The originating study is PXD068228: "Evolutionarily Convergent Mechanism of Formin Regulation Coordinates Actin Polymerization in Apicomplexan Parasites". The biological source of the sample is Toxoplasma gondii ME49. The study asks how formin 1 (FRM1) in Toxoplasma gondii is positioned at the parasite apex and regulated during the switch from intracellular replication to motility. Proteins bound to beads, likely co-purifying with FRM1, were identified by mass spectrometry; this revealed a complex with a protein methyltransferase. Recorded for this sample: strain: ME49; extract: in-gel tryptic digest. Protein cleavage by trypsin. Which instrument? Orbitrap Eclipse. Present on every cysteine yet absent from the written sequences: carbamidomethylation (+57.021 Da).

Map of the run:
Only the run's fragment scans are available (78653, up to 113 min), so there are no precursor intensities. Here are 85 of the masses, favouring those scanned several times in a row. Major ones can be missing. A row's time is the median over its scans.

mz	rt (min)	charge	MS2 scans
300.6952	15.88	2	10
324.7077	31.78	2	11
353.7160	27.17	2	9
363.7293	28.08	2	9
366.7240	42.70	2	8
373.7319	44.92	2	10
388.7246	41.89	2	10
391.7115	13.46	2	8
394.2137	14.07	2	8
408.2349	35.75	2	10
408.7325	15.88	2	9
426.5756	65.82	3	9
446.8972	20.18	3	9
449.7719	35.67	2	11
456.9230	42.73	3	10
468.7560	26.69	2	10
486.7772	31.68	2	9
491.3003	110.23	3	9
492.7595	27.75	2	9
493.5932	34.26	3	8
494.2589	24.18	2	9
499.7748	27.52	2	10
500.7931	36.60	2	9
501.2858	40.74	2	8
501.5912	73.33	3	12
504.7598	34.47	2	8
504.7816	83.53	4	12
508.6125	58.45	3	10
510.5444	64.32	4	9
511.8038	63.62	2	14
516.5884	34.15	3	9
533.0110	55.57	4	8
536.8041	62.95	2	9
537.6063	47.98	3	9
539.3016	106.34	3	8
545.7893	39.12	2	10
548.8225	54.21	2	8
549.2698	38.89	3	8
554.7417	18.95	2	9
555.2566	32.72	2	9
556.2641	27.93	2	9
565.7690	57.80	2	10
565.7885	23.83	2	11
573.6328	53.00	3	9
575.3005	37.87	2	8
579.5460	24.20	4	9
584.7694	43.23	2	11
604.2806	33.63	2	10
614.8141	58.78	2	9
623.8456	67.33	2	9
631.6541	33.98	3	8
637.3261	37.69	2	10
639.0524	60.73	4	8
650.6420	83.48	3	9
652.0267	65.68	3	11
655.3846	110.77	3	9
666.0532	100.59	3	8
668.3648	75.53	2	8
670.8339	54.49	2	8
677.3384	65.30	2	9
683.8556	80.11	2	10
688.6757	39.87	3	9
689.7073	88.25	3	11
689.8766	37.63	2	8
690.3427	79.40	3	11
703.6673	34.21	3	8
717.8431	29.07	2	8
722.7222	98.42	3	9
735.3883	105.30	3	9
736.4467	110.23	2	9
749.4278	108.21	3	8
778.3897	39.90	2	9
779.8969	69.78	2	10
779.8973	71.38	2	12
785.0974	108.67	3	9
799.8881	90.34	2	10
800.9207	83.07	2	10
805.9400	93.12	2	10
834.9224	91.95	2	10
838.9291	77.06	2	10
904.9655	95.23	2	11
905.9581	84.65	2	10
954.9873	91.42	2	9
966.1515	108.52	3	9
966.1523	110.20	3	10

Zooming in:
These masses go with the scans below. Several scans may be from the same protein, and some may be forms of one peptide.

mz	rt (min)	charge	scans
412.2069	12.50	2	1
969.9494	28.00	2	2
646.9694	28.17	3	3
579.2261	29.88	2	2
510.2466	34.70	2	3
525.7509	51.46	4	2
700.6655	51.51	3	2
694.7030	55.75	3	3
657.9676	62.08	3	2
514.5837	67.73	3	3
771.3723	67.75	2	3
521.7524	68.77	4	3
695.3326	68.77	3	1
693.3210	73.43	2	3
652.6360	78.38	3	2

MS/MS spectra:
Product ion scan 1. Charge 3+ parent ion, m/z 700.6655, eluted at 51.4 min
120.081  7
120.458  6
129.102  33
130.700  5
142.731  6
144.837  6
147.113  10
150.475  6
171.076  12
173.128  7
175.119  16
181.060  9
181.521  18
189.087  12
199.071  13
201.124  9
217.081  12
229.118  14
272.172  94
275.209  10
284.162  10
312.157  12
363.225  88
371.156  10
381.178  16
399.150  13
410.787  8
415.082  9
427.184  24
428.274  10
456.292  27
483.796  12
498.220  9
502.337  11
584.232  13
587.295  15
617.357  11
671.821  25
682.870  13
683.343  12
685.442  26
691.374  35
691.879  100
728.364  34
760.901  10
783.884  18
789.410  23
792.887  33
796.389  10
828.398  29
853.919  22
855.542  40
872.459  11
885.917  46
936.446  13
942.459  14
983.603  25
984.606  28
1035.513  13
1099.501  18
Peak assignments: y1-H2O at 129.102, y1 at 147.113, a2 at 189.087, b2-H2O at 199.071, b2 at 217.081, y2 at 275.209, b3-H2O at 312.157, b4-H2O at 427.184, b5-H2O at 498.220, y4 at 502.337, y5 at 617.357, y11++ at 671.821, y12++ at 728.364, y13-H2O++ at 783.884, y7 at 789.410, y13++ at 792.887, y14++ at 828.398, y15-CH4SO++ at 853.919, y15++ at 885.917, y8 at 936.446, y16++ at 942.459, y9-CH4SO at 1035.513, y9 at 1099.501
Best match: ESLDAELDKYM(ox)GDDNIKK, probability 99%
Protein: Chromatin target of PRMT1 protein C-terminal domain-containing protein (TGME49_297430, A0A125YLE7)

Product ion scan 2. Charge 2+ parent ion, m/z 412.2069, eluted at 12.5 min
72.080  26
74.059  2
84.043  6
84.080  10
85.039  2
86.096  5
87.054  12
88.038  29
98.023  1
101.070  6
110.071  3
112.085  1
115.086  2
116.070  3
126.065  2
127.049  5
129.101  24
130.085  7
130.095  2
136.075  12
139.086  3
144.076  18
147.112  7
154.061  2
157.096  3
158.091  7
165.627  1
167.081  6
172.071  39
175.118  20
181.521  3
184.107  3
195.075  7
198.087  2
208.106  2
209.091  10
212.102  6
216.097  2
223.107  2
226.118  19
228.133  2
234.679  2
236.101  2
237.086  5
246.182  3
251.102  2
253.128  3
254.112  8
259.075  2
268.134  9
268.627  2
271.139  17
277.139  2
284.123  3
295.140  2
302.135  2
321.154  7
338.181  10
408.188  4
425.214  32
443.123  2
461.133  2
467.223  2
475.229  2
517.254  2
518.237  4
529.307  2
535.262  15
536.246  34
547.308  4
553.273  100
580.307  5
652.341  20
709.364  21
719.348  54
Peak assignments: imm(V) at 72.080, imm(Q-NH3) at 84.043, a1 at 87.054, imm(Q) at 101.070, imm(R-NH3) at 112.085, int GV-CO at 129.101, imm(Y) at 136.075, a2 at 144.076, b2-H2O at 154.061, int GV at 157.096, y1-NH3 at 158.091, b2 at 172.071, y1 at 175.118, int QS-H2O at 198.087, int QS at 216.097, int SY-CO at 223.107, int VQ at 228.133, int SY at 251.102, b3-H2O at 253.128, b3-NH3 at 254.112, y4-H2O++ at 268.134, y4-NH3++ at 268.627, b3 at 271.139, y4++ at 277.139, y2-NH3 at 321.154, y2 at 338.181, y3-NH3 at 408.188, y3 at 425.214, y4-H2O at 535.262, y4-NH3 at 536.246, y4 at 553.273, y5 at 652.341, y6 at 709.364
Best match: NGVQSYR, probability 99%
Protein: Chromatin target of PRMT1 protein C-terminal domain-containing protein (TGME49_297430, A0A125YLE7)

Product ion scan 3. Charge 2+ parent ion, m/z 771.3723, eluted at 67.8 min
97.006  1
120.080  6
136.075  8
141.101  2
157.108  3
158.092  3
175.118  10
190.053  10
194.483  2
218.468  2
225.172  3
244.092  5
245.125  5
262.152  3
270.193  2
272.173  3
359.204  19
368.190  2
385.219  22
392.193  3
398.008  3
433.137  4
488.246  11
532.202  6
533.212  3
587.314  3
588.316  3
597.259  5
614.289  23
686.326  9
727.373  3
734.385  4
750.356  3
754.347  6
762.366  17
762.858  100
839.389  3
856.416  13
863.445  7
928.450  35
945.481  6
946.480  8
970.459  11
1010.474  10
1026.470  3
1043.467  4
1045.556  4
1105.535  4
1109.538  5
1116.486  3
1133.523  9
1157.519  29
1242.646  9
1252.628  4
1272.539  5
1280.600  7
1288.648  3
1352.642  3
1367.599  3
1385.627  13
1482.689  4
Peak assignments: imm(F) at 120.080, imm(Y) at 136.075, y1-H2O at 157.108, y1-NH3 at 158.092, y1 at 175.118, int EN at 244.092, y2-NH3 at 245.125, y2 at 262.152, b2 at 270.193, b3-NH3 at 368.190, b3 at 385.219, y3-NH3 at 392.193, b5-NH3 at 597.259, b5 at 614.289, y5 at 686.326, b6 at 727.373, p-H2O++ at 762.366, p-NH3++ at 762.858, b7-NH3 at 839.389, b7 at 856.416, y7 at 928.450, b8 at 970.459, y8 at 1043.467, b9-NH3 at 1116.486, b9 at 1133.523, y9 at 1157.519, y10 at 1272.539, b10 at 1280.600, y11 at 1385.627
Best match: RLDNDLENYFSR, probability 99%
Protein: Chromatin target of PRMT1 protein C-terminal domain-containing protein (TGME49_297430, A0A125YLE7)

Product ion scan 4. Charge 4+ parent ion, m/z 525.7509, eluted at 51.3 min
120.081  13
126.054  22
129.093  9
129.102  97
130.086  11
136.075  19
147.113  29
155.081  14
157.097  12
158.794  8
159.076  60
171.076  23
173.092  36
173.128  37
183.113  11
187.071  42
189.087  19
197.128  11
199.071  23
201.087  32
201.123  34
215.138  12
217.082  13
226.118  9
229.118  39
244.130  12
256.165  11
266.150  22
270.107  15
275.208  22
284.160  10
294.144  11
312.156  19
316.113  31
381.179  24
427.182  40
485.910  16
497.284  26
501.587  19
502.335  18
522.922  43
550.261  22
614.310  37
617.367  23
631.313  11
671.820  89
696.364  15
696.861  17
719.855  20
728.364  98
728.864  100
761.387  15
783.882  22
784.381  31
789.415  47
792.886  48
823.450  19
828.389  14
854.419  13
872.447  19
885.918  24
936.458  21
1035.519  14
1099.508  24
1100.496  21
Same neutral mass as scan 1, at another charge and at about the same time. Recurring here: that scan's y7, y8, y9, y11++, y12++, y13++, y14++ and y15++.
Peak assignments: y1-H2O at 129.102, y1-NH3 at 130.086, imm(Y) at 136.075, y1 at 147.113, int DA-CO at 159.076, int AE-CO at 173.092, int SL-CO at 173.128, int SL-H2O at 183.113, int DA at 187.071, a2 at 189.087, b2-H2O at 199.071, int AE at 201.087, int SL at 201.123, b2 at 217.082, int LD at 229.118, int DK at 244.130, y2 at 275.208, b3-H2O at 312.156, int DAE at 316.113, b4-H2O at 427.182, y12+++ at 485.910, y4 at 502.335, y9++ at 550.261, y10++ at 614.310, y5 at 617.367, y11++ at 671.820, y12-CH4SO++ at 696.364, y12-CH4SO++ iso1 at 696.861, y12-NH3++ at 719.855, y12++ at 728.364, y12++ iso1 at 728.864, y13-H2O++ at 783.882, y13-NH3++ at 784.381, y7 at 789.415, y13++ at 792.886, y14++ at 828.389, y8-CH4SO at 872.447, y15++ at 885.918, y8 at 936.458, y9-CH4SO at 1035.519, y9 at 1099.508
Best match: ESLDAELDKYM(ox)GDDNIKK, probability 99%
Protein: Chromatin target of PRMT1 protein C-terminal domain-containing protein (TGME49_297430, A0A125YLE7)

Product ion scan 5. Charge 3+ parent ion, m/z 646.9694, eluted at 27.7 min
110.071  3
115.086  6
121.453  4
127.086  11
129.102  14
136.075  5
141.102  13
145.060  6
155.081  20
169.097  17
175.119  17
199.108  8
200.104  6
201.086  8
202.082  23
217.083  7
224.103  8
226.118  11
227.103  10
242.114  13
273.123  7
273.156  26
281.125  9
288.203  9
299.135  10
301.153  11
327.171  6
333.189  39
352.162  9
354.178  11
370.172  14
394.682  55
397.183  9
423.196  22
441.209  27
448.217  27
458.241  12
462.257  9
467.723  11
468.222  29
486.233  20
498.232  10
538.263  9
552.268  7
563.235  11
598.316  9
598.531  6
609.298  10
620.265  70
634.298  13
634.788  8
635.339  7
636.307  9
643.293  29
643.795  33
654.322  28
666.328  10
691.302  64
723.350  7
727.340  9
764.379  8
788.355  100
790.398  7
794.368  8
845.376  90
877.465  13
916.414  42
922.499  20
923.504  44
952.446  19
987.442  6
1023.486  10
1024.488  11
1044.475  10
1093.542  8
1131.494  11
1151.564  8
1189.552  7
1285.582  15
Peak assignments: int PG-CO at 127.086, int AP-CO at 141.102, b2 at 145.060, int PG at 155.081, int AP at 169.097, y1 at 175.119, int GAA at 200.104, b3 at 202.082, int PGS-H2O at 224.103, int GAP at 226.118, int PGS at 242.114, y5-H2O++ at 273.123, a4 at 273.156, int PGSG at 299.135, b4 at 301.153, y3 at 333.189, int PGSGA at 370.172, y8++ at 394.682, b6-H2O at 397.183, y9++ at 423.196, int PGSGAA at 441.209, y4 at 448.217, b7-H2O at 468.222, b7 at 486.233, y5 at 563.235, y6 at 620.265, y15-NH3++ at 634.788, b9-H2O at 636.307, y15++ at 643.293, y15++ iso1 at 643.795, b9 at 654.322, y7 at 691.302, y17++ at 727.340, y8 at 788.355, y9 at 845.376, y10 at 916.414, b13 at 952.446, y11 at 987.442, b14 at 1023.486, b14 iso1 at 1024.488, y12 at 1044.475, y13 at 1131.494, y15 at 1285.582
Best match: SGGVGGAPAPGSGAAGPAGDDASR, probability 99%
Protein: Chromatin target of PRMT1 protein C-terminal domain-containing protein (TGME49_297430, A0A125YLE7)

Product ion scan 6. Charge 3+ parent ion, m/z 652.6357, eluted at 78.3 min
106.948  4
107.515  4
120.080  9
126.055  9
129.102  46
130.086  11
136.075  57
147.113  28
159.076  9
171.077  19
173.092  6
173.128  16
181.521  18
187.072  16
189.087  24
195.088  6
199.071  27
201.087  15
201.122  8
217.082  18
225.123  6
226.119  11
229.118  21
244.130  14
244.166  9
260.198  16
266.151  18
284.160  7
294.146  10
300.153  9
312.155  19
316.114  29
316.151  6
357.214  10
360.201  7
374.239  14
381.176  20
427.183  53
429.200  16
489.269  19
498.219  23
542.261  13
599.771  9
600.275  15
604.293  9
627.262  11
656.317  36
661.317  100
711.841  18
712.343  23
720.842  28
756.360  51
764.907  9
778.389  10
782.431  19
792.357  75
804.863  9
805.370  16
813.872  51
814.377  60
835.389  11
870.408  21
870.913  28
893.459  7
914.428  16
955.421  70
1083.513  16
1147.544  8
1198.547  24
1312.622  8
Compared with scan 4, this peptide measures about 144.09 Da lighter. Recurring here: scan 4's b2 and y1. Moved by the same mass, divided by the ion's charge: that scan's y8 to 792.357 (y7 here), y9 to 955.421 (y8 here), y10++ to 542.261 (y9++ here), y11++ to 599.771 (y10++ here), y12++ to 656.317 (y11++ here).
Peak assignments: y1-H2O at 129.102, y1-NH3 at 130.086, imm(Y) at 136.075, y1 at 147.113, int DA-CO at 159.076, int AE-CO at 173.092, int SL-CO at 173.128, int DA at 187.072, a2 at 189.087, b2-H2O at 199.071, int AE at 201.087, int SL at 201.122, b2 at 217.082, int LD at 229.118, int DK at 244.130, y2 at 260.198, int LDA at 300.153, b3-H2O at 312.155, int DAE at 316.114, int SLD at 316.151, y3-NH3 at 357.214, y3 at 374.239, b4-H2O at 427.183, int LDAE at 429.200, y4 at 489.269, b5-H2O at 498.219, y9++ at 542.261, y10++ at 599.771, y5 at 604.293, b6-H2O at 627.262, y11++ at 656.317, y6 at 661.317, y12-H2O++ at 711.841, y12-H2O++ iso1 at 712.343, y12++ at 720.842, y13++ at 756.360, y7 at 792.357, y14-H2O++ at 804.863, y14-NH3++ at 805.370, y14++ at 813.872, y14++ iso1 at 814.377, y15++ at 870.408, y15++ iso1 at 870.913, y8 at 955.421, y9 at 1083.513, y10 at 1198.547
Best match: ESLDAELDKYMGDDNIK, probability 99%
Protein: Chromatin target of PRMT1 protein C-terminal domain-containing protein (TGME49_297430, A0A125YLE7)

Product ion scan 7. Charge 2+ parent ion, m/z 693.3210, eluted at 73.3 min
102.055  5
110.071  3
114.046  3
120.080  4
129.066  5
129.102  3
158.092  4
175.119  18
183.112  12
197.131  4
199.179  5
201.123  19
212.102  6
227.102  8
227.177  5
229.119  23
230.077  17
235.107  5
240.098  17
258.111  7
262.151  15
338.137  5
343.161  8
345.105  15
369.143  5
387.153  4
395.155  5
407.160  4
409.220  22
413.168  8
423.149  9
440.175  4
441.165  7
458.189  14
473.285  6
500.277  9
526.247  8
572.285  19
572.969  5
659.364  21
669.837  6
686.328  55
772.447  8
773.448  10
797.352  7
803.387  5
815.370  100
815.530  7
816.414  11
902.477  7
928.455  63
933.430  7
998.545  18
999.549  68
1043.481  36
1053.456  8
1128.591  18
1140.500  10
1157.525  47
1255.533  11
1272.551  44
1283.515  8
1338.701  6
Compared with scan 3, the neutral mass is about 156.10 Da lighter. Recurring here: scan 3's y1, y2, y5, y7, y8, y9 and y10. Shifted by that mass: scan 3's b3 to 229.119 (b2 here), b5 to 458.189 (b4 here).
Peak assignments: imm(E) at 102.055, imm(F) at 120.080, y1-NH3 at 158.092, y1 at 175.119, a2 at 201.123, b2 at 229.119, int DN at 230.077, int FS at 235.107, y2 at 262.151, b3 at 343.161, int DND at 345.105, int ENY at 407.160, y3 at 409.220, b4-H2O at 440.175, b4-NH3 at 441.165, b4 at 458.189, y4 at 572.285, y5 at 686.328, y6-H2O at 797.352, y6 at 815.370, y7 at 928.455, y8 at 1043.481, y9-NH3 at 1140.500, y9 at 1157.525, y10-NH3 at 1255.533, y10 at 1272.551
Best match: LDNDLENYFSR, probability 99%
Protein: Chromatin target of PRMT1 protein C-terminal domain-containing protein (TGME49_297430, A0A125YLE7)
Likely also present: EQEPEIWNAIR, 2+, precursor 692.85. Ions: b2 at 258.111, b3 at 387.153, y4 at 473.285, y5 at 659.364, y6 at 772.447, y8 at 998.545

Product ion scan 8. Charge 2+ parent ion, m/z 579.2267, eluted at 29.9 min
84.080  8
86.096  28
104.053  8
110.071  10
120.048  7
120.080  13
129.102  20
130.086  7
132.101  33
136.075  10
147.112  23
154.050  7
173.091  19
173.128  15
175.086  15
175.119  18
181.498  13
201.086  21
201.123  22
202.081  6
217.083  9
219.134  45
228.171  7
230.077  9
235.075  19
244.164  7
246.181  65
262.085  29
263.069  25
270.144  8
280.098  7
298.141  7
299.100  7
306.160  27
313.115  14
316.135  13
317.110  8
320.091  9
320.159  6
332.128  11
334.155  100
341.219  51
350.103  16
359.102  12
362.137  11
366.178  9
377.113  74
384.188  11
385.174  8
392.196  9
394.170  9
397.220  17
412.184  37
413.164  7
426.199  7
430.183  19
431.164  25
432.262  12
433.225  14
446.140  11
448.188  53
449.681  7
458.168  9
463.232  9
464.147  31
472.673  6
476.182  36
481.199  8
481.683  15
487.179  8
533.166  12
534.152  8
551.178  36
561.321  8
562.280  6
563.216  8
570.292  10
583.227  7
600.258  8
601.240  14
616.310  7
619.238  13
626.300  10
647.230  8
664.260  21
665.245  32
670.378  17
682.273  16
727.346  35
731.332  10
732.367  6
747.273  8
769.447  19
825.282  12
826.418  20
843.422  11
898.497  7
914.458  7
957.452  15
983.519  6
Peak assignments: imm(L/I) at 86.096, imm(M) at 104.053, y1 at 132.101, y2-H2O at 201.123, y2 at 219.134, b3 at 262.085, int DNS-H2O at 299.100, b4-CH4SO at 313.115, int DNS at 317.110, int GM(ox)D at 320.091, int SM(ox)D at 350.103, b4-H2O at 359.102, int M(ox)DV at 362.137, b4 at 377.113, b5-CH4SO at 412.184, a5 at 448.188, b5-H2O at 458.168, int SM(ox)DN at 464.147, b5 at 476.182, b6 at 563.216, y6-H2O at 664.260, y6-NH3 at 665.245, y6 at 682.273, b8 at 825.282
Best match: GGM(ox)DVSM(ox)DNSL, probability 99%
Protein: Chromatin target of PRMT1 protein C-terminal domain-containing protein (TGME49_297430, A0A125YLE7)

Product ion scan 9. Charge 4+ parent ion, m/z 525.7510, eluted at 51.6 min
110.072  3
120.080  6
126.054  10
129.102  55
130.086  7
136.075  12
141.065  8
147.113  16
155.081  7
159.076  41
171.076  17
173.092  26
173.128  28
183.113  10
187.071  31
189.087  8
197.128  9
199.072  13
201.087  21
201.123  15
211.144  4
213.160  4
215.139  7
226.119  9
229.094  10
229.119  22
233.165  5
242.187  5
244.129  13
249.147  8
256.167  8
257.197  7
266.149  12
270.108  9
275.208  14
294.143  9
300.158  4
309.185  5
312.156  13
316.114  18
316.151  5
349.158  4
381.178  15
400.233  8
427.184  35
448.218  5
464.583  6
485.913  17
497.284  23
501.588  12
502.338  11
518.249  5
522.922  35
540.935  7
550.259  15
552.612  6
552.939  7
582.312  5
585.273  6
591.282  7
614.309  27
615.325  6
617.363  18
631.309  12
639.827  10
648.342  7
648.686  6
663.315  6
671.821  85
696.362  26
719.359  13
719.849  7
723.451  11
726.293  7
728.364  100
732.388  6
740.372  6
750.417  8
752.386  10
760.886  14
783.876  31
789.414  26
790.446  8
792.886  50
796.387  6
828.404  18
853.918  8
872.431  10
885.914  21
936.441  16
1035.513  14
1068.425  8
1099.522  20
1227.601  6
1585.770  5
Same neutral mass as scan 1, at another charge and at about the same time. Shared peaks include that scan's y7, y8, y9, y11++, y12++, y13++, y14++ and y15++.
Peak assignments: y1-H2O at 129.102, y1-NH3 at 130.086, imm(Y) at 136.075, y1 at 147.113, int DA-CO at 159.076, int AE-CO at 173.092, int SL-CO at 173.128, int SL-H2O at 183.113, int DA at 187.071, a2 at 189.087, b2-H2O at 199.072, int AE at 201.087, int SL at 201.123, int LD at 229.119, int IK at 242.187, int DK at 244.129, y2-H2O at 257.197, y2 at 275.208, int LDA at 300.158, y5++ at 309.185, b3-H2O at 312.156, int DAE at 316.114, int SLD at 316.151, b4-H2O at 427.184, y11+++ at 448.218, y12+++ at 485.913, y4 at 502.338, y9++ at 550.259, y14+++ at 552.612, y10-CH4SO++ at 582.312, y10++ at 614.309, y5 at 617.363, y11-CH4SO++ at 639.827, y11-NH3++ at 663.315, y11++ at 671.821, y12-CH4SO++ at 696.362, y12-H2O++ at 719.359, y12-NH3++ at 719.849, y12++ at 728.364, y6 at 732.388, y13-CH4SO++ at 760.886, y13-H2O++ at 783.876, y7 at 789.414, y13++ at 792.886, y14++ at 828.404, y15-CH4SO++ at 853.918, y15++ at 885.914, y8 at 936.441, y9-CH4SO at 1035.513, y9 at 1099.522, y10 at 1227.601
Best match: ESLDAELDKYM(ox)GDDNIKK, probability 99%
Protein: Chromatin target of PRMT1 protein C-terminal domain-containing protein (TGME49_297430, A0A125YLE7)

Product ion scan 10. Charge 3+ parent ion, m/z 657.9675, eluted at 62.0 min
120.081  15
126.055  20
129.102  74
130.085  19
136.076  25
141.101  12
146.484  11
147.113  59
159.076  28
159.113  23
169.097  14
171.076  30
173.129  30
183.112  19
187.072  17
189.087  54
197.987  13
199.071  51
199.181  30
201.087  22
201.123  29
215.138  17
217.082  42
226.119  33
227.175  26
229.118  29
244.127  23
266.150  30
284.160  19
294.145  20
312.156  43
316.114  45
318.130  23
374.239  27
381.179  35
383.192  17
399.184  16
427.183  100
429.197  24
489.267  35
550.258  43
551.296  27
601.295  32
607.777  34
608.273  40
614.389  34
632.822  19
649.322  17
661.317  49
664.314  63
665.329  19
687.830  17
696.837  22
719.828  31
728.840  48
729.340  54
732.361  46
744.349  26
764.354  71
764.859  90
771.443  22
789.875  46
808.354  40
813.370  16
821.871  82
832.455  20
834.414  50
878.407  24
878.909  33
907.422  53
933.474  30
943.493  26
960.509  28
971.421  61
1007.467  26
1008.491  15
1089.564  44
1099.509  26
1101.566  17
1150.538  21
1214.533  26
Relative to scan 6, the neutral mass is about 16.00 Da heavier. The peaks in common include scan 6's b2, y1, y3, y4 and y6. Moved by the same mass, divided by the ion's charge: scan 6's y7 to 808.354, y8 to 971.421, y9 to 1099.509, y9++ to 550.258, y10 to 1214.533.
Peak assignments: y1-H2O at 129.102, y1-NH3 at 130.085, imm(Y) at 136.076, y1 at 147.113, a2 at 189.087, b2-H2O at 199.071, b2 at 217.082, b3-H2O at 312.156, int DAE at 316.114, y3 at 374.239, b4-H2O at 427.183, int LDAE at 429.197, y4 at 489.267, y9++ at 550.258, y10++ at 607.777, y10++ iso1 at 608.273, y6 at 661.317, y11++ at 664.314, y12-CH4SO++ at 696.837, y12-H2O++ at 719.828, y12++ at 728.840, y12++ iso1 at 729.340, y7-CH4SO at 744.349, y13++ at 764.354, y13++ iso1 at 764.859, y7 at 808.354, y14++ at 821.871, y15++ at 878.407, y15++ iso1 at 878.909, y8-CH4SO at 907.422, y8 at 971.421, y9 at 1099.509, y10-CH4SO at 1150.538, y10 at 1214.533
Best match: ESLDAELDKYM(ox)GDDNIK, probability 99%
Protein: Chromatin target of PRMT1 protein C-terminal domain-containing protein (TGME49_297430, A0A125YLE7)

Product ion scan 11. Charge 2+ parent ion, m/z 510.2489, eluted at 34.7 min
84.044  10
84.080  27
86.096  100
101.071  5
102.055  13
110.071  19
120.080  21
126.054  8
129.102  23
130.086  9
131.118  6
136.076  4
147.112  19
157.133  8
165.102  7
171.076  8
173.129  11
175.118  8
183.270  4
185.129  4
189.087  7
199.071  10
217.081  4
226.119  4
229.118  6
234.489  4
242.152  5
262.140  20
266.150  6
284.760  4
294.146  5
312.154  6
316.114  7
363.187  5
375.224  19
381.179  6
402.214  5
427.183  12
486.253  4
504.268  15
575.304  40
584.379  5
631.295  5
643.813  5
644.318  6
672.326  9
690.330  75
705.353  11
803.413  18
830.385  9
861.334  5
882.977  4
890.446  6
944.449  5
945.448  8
Relative to scan 6, the neutral mass is about 936.40 Da lighter. The peaks in common include scan 6's b2 and y1. Moved by the same mass, divided by the ion's charge: that scan's y10 to 262.140 (y2 here), y15++ to 402.214 (y7++ here).
Peak assignments: imm(E-H2O) at 84.044, imm(K-NH3) at 84.080, imm(L/I) at 86.096, a1 at 102.055, y1-H2O at 129.102, y1-NH3 at 130.086, y1 at 147.112, a2 at 189.087, b2-H2O at 199.071, b2 at 217.081, int LD at 229.118, y2 at 262.140, b3-H2O at 312.154, int DAE at 316.114, y3 at 375.224, y7++ at 402.214, b4-H2O at 427.183, y4-H2O at 486.253, y4 at 504.268, y5 at 575.304, y6-H2O at 672.326, y6 at 690.330, y7 at 803.413, y8 at 890.446
Best match: ESLDAELDK, probability 99%
Protein: Chromatin target of PRMT1 protein C-terminal domain-containing protein (TGME49_297430, A0A125YLE7)

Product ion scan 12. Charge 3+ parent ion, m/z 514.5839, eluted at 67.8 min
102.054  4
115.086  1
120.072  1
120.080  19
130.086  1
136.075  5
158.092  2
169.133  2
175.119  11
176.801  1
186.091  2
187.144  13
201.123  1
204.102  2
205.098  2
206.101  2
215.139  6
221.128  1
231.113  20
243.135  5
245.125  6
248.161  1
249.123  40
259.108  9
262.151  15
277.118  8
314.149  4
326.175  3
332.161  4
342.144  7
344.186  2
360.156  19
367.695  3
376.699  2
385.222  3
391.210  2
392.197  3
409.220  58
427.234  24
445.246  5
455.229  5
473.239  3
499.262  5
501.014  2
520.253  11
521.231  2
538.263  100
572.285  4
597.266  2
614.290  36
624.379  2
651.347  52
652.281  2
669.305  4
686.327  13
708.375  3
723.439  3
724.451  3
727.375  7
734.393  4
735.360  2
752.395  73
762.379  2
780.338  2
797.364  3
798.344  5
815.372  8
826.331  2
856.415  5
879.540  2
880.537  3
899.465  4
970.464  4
Same neutral mass as scan 3, at another charge and at about the same time. The peaks in common include that scan's b3, b5, b6, b7, b8, y1, y2 and y5.
Peak assignments: imm(E) at 102.054, imm(F) at 120.080, imm(Y) at 136.075, y1-NH3 at 158.092, y1 at 175.119, y2-NH3 at 245.125, y2 at 262.151, b3 at 385.222, y3-H2O at 391.210, y3-NH3 at 392.197, y3 at 409.220, b4 at 499.262, y4 at 572.285, b5-NH3 at 597.266, b5 at 614.290, y5-NH3 at 669.305, y5 at 686.327, b6 at 727.375, y6-H2O at 797.364, y6-NH3 at 798.344, y6 at 815.372, b7 at 856.415, b8 at 970.464
Best match: RLDNDLENYFSR, probability 99%
Protein: Chromatin target of PRMT1 protein C-terminal domain-containing protein (TGME49_297430, A0A125YLE7)

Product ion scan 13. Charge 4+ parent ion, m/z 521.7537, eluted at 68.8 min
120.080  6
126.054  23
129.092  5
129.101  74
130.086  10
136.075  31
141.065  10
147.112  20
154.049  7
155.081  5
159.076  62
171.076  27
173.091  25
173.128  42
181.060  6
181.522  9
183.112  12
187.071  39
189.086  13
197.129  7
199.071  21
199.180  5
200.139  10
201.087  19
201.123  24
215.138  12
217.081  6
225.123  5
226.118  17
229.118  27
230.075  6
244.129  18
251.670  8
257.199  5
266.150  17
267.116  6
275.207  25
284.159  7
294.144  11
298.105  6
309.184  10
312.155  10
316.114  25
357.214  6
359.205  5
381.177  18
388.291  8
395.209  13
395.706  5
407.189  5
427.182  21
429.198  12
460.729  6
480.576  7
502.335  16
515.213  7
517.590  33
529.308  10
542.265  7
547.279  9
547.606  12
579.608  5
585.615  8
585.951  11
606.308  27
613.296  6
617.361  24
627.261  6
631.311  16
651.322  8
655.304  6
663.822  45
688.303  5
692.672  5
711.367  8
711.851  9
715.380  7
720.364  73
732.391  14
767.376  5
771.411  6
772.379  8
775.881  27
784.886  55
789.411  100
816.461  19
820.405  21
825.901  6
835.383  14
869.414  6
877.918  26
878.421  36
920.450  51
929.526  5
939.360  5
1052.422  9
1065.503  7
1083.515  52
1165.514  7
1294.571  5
Relative to scan 4, the neutral mass is about 15.99 Da lighter. Recurring here: scan 4's b2, y1, y2, y4, y5 and y7. Shifted by that mass, divided by the ion's charge: that scan's y8 to 920.450, y9 to 1083.515, y9++ to 542.265, y10++ to 606.308, y11++ to 663.822.
Peak assignments: y1-H2O at 129.101, y1-NH3 at 130.086, imm(Y) at 136.075, y1 at 147.112, int DA-CO at 159.076, int AE-CO at 173.091, int SL-CO at 173.128, int SL-H2O at 183.112, int DA at 187.071, a2 at 189.086, b2-H2O at 199.071, int AE at 201.087, int SL at 201.123, b2 at 217.081, int LD at 229.118, int DN at 230.075, int DK at 244.129, y4++ at 251.670, y2-H2O at 257.199, y2 at 275.207, int DAE-H2O at 298.105, y5++ at 309.184, b3-H2O at 312.155, int DAE at 316.114, int LDK at 357.214, y3 at 388.291, y7++ at 395.209, b4-H2O at 427.182, int LDAE at 429.198, y8++ at 460.729, y12+++ at 480.576, y4 at 502.335, y9++ at 542.265, y15+++ at 585.615, y15+++ iso1 at 585.951, y10++ at 606.308, y5 at 617.361, b6-H2O at 627.261, y11-NH3++ at 655.304, y11++ at 663.822, y12-NH3++ at 711.851, y12++ at 720.364, y6 at 732.391, y7-NH3 at 772.379, y13-H2O++ at 775.881, y13++ at 784.886, y7 at 789.411, y14++ at 820.405, y15++ at 877.918, y15++ iso1 at 878.421, y8 at 920.450, y9-H2O at 1065.503, y9 at 1083.515
Best match: ESLDAELDKYMGDDNIKK, probability 99%
Protein: Chromatin target of PRMT1 protein C-terminal domain-containing protein (TGME49_297430, A0A125YLE7)

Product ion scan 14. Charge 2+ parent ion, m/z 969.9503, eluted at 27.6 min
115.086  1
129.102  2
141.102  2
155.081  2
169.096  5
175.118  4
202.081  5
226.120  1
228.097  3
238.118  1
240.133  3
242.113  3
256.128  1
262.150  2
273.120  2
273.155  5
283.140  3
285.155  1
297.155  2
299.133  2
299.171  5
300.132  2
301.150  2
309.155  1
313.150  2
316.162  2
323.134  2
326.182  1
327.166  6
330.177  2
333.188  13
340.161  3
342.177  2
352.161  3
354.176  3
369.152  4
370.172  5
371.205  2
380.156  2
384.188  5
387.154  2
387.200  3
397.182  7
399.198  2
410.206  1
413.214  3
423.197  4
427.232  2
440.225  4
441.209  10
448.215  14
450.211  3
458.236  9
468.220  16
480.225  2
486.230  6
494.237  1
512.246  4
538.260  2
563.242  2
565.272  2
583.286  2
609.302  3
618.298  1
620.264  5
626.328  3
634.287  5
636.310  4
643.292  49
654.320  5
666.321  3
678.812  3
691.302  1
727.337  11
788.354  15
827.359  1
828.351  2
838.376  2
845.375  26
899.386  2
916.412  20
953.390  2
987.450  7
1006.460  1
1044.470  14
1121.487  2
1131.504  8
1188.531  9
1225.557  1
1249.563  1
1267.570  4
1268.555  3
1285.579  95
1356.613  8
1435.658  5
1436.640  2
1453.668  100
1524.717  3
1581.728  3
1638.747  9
Same neutral mass as scan 5, in a different charge state and at about the same time. Shared peaks include scan 5's y9, y10, y11, y12, y13, y15, y15++ and y17++.
Peak assignments: int AP-CO at 141.102, int PG at 155.081, int AP at 169.096, y1 at 175.118, b3 at 202.081, int GAP at 226.120, int APA at 240.133, int PGS at 242.113, y2 at 262.150, int GSGA at 273.120, a4 at 273.155, b4-H2O at 283.140, int VGGA at 285.155, int GAPA at 297.155, int PGSG at 299.133, b4 at 301.150, int APGS at 313.150, y3-NH3 at 316.162, y3 at 333.188, b5-H2O at 340.161, int PGSGA at 370.172, b6-H2O at 397.182, int PAPGS at 410.206, int PGSGAA at 441.209, y4 at 448.215, a7 at 458.236, b7-H2O at 468.220, b7 at 486.230, y5 at 563.242, b8-H2O at 565.272, b8 at 583.286, y6 at 620.264, a9 at 626.328, y15-H2O++ at 634.287, b9-H2O at 636.310, y15++ at 643.292, b9 at 654.320, y16++ at 678.812, y7 at 691.302, y17++ at 727.337, y8 at 788.354, y9-H2O at 827.359, y9-NH3 at 828.351, y9 at 845.375, y10-NH3 at 899.386, y10 at 916.412, y11 at 987.450, y12 at 1044.470, y13 at 1131.504, y14 at 1188.531, y15-H2O at 1267.570, y15-NH3 at 1268.555, y15 at 1285.579, y16 at 1356.613, y17-H2O at 1435.658, y17-NH3 at 1436.640, y17 at 1453.668, y18 at 1524.717, y19 at 1581.728, y20 at 1638.747
Best match: SGGVGGAPAPGSGAAGPAGDDASR, probability 99%
Protein: Chromatin target of PRMT1 protein C-terminal domain-containing protein (TGME49_297430, A0A125YLE7)

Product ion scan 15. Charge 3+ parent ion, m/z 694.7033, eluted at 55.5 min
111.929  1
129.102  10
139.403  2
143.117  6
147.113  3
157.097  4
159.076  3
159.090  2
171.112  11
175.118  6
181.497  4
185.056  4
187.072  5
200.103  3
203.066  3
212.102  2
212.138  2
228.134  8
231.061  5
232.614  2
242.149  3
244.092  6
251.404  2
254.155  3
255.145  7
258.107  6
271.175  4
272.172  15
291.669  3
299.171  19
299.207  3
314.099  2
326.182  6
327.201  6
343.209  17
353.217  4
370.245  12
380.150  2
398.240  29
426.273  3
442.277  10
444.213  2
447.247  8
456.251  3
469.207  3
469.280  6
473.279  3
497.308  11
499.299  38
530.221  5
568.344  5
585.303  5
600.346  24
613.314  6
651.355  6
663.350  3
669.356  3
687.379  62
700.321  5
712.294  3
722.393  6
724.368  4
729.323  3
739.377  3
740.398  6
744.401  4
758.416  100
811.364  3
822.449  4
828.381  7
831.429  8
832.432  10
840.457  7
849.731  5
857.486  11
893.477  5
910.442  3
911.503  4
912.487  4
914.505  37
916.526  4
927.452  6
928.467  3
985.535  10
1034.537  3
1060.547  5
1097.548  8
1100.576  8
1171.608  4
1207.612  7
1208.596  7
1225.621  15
Peak assignments: int GV-CO at 129.102, a2 at 143.117, int GV at 157.097, int GT at 159.076, b2 at 171.112, y1 at 175.118, int AD at 187.072, int AAG at 200.103, int AGV at 228.134, b3 at 242.149, int DAG at 244.092, y2-NH3 at 255.145, int AAD at 258.107, a4 at 271.175, y2 at 272.172, y6-H2O++ at 291.669, b4 at 299.171, y3-NH3 at 326.182, int AGVV at 327.201, y3 at 343.209, a5 at 370.245, b5 at 398.240, y4 at 442.277, b6 at 497.308, y5 at 499.299, b7 at 568.344, y6 at 600.346, y14-NH3++ at 613.314, y15-H2O++ at 663.350, y7 at 687.379, y8-H2O at 740.398, y8 at 758.416, b10-H2O at 822.449, b10 at 840.457, y9 at 857.486, b11-H2O at 893.477, b11 at 911.503, y10 at 914.505, y11 at 985.535, y12 at 1100.576, y13 at 1171.608, b15-H2O at 1207.612, b15-NH3 at 1208.596, b15 at 1225.621
Best match: VAAGVVANGTAADAGVASTGVAPR, probability 99%
Protein: Chromatin target of PRMT1 protein C-terminal domain-containing protein (TGME49_297430, A0A125YLE7)

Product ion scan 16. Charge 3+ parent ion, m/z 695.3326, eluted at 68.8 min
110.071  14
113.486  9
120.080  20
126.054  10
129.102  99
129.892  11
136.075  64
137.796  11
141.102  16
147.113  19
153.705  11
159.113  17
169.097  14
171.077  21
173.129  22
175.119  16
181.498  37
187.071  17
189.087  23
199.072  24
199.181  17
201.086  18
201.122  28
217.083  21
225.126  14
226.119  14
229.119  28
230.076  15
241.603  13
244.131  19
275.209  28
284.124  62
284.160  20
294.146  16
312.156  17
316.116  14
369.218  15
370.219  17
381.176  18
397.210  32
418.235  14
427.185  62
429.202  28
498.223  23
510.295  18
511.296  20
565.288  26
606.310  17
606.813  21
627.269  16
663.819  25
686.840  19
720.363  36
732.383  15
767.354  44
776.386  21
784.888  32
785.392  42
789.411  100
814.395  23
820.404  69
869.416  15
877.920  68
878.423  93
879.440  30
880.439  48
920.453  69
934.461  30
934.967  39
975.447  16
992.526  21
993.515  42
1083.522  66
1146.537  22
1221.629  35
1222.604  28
The same neutral mass as scan 13, at another charge and at about the same time. Shared peaks include that scan's y8, y9, y10++, y11++, y12++, y13++, y14++ and y15++.
Peak assignments: y1-H2O at 129.102, imm(Y) at 136.075, y1 at 147.113, int SL-CO at 173.129, int DA at 187.071, a2 at 189.087, b2-H2O at 199.072, int AE at 201.086, int SL at 201.122, b2 at 217.083, int LD at 229.119, int DN at 230.076, int DK at 244.131, y2 at 275.209, b3-H2O at 312.156, int DAE at 316.116, b4-H2O at 427.185, int LDAE at 429.202, b5-H2O at 498.223, y10++ at 606.310, y10++ iso1 at 606.813, b6-H2O at 627.269, y11++ at 663.819, y12++ at 720.363, y6 at 732.383, y13++ at 784.888, y13++ iso1 at 785.392, y7 at 789.411, y14++ at 820.404, y15-NH3++ at 869.416, y15++ at 877.920, y15++ iso1 at 878.423, y8 at 920.453, y16++ at 934.461, y16++ iso1 at 934.967, y9 at 1083.522, b10-H2O at 1146.537
Best match: ESLDAELDKYMGDDNIKK, probability 99%
Protein: Chromatin target of PRMT1 protein C-terminal domain-containing protein (TGME49_297430, A0A125YLE7)

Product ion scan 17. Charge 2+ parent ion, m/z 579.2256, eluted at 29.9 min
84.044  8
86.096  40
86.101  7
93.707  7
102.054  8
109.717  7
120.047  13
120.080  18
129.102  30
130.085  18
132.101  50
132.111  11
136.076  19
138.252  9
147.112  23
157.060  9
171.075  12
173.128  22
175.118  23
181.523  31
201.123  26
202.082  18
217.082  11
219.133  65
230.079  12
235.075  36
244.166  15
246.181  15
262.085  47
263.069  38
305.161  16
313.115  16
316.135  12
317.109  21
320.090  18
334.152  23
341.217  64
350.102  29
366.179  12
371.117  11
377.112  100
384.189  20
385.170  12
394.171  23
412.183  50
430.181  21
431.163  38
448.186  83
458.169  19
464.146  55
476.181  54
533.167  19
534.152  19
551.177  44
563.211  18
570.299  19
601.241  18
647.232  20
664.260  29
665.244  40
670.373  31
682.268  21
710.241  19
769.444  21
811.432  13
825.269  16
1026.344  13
The same precursor as scan 8 and at about the same time. Recurring here: scan 8's b3, b4, b5, b6, b8, y1, y2 and y6.
Peak assignments: imm(L/I) at 86.096, y1 at 132.101, y2-H2O at 201.123, y2 at 219.133, b3 at 262.085, b4-CH4SO at 313.115, int DNS at 317.109, int GM(ox)D at 320.090, int SM(ox)D at 350.102, b4 at 377.112, b5-CH4SO at 412.183, a5 at 448.186, b5-H2O at 458.169, int SM(ox)DN at 464.146, b5 at 476.181, b6 at 563.211, y6-H2O at 664.260, y6-NH3 at 665.244, y6 at 682.268, b7 at 710.241, b8 at 825.269, b10 at 1026.344
Best match: GGM(ox)DVSM(ox)DNSL, probability 99%
Protein: Chromatin target of PRMT1 protein C-terminal domain-containing protein (TGME49_297430, A0A125YLE7)

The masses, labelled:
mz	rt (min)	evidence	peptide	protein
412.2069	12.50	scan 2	NGVQSYR	Chromatin target of PRMT1 protein C-terminal domain-containing protein (A0A125YLE7)
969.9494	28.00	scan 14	SGGVGGAPAPGSGAAGPAGDDASR	Chromatin target of PRMT1 protein C-terminal domain-containing protein (A0A125YLE7)
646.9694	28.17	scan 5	SGGVGGAPAPGSGAAGPAGDDASR	Chromatin target of PRMT1 protein C-terminal domain-containing protein (A0A125YLE7)
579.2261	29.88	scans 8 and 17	GGM(ox)DVSM(ox)DNSL	Chromatin target of PRMT1 protein C-terminal domain-containing protein (A0A125YLE7)
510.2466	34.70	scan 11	ESLDAELDK	Chromatin target of PRMT1 protein C-terminal domain-containing protein (A0A125YLE7)
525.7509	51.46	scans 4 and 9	ESLDAELDKYM(ox)GDDNIKK	Chromatin target of PRMT1 protein C-terminal domain-containing protein (A0A125YLE7)
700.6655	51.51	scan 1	ESLDAELDKYM(ox)GDDNIKK	Chromatin target of PRMT1 protein C-terminal domain-containing protein (A0A125YLE7)
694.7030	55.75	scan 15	VAAGVVANGTAADAGVASTGVAPR	Chromatin target of PRMT1 protein C-terminal domain-containing protein (A0A125YLE7)
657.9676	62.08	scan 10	ESLDAELDKYM(ox)GDDNIK	Chromatin target of PRMT1 protein C-terminal domain-containing protein (A0A125YLE7)
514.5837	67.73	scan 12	RLDNDLENYFSR	Chromatin target of PRMT1 protein C-terminal domain-containing protein (A0A125YLE7)
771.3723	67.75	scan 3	RLDNDLENYFSR	Chromatin target of PRMT1 protein C-terminal domain-containing protein (A0A125YLE7)
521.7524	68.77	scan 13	ESLDAELDKYMGDDNIKK	Chromatin target of PRMT1 protein C-terminal domain-containing protein (A0A125YLE7)
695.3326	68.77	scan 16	ESLDAELDKYMGDDNIKK	Chromatin target of PRMT1 protein C-terminal domain-containing protein (A0A125YLE7)
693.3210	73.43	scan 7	LDNDLENYFSR	Chromatin target of PRMT1 protein C-terminal domain-containing protein (A0A125YLE7)
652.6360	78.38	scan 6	ESLDAELDKYMGDDNIK	Chromatin target of PRMT1 protein C-terminal domain-containing protein (A0A125YLE7)

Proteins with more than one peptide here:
- Scans 1, 2, 3, 4, 5, 6, 7, 8, 9, 10, 11, 12, 13, 14, 15, 16 and 17: 9 peptides of Chromatin target of PRMT1 protein C-terminal domain-containing protein (TGME49_297430, A0A125YLE7). These scans cover residues 96-102 and 160-248 of its 248 residues.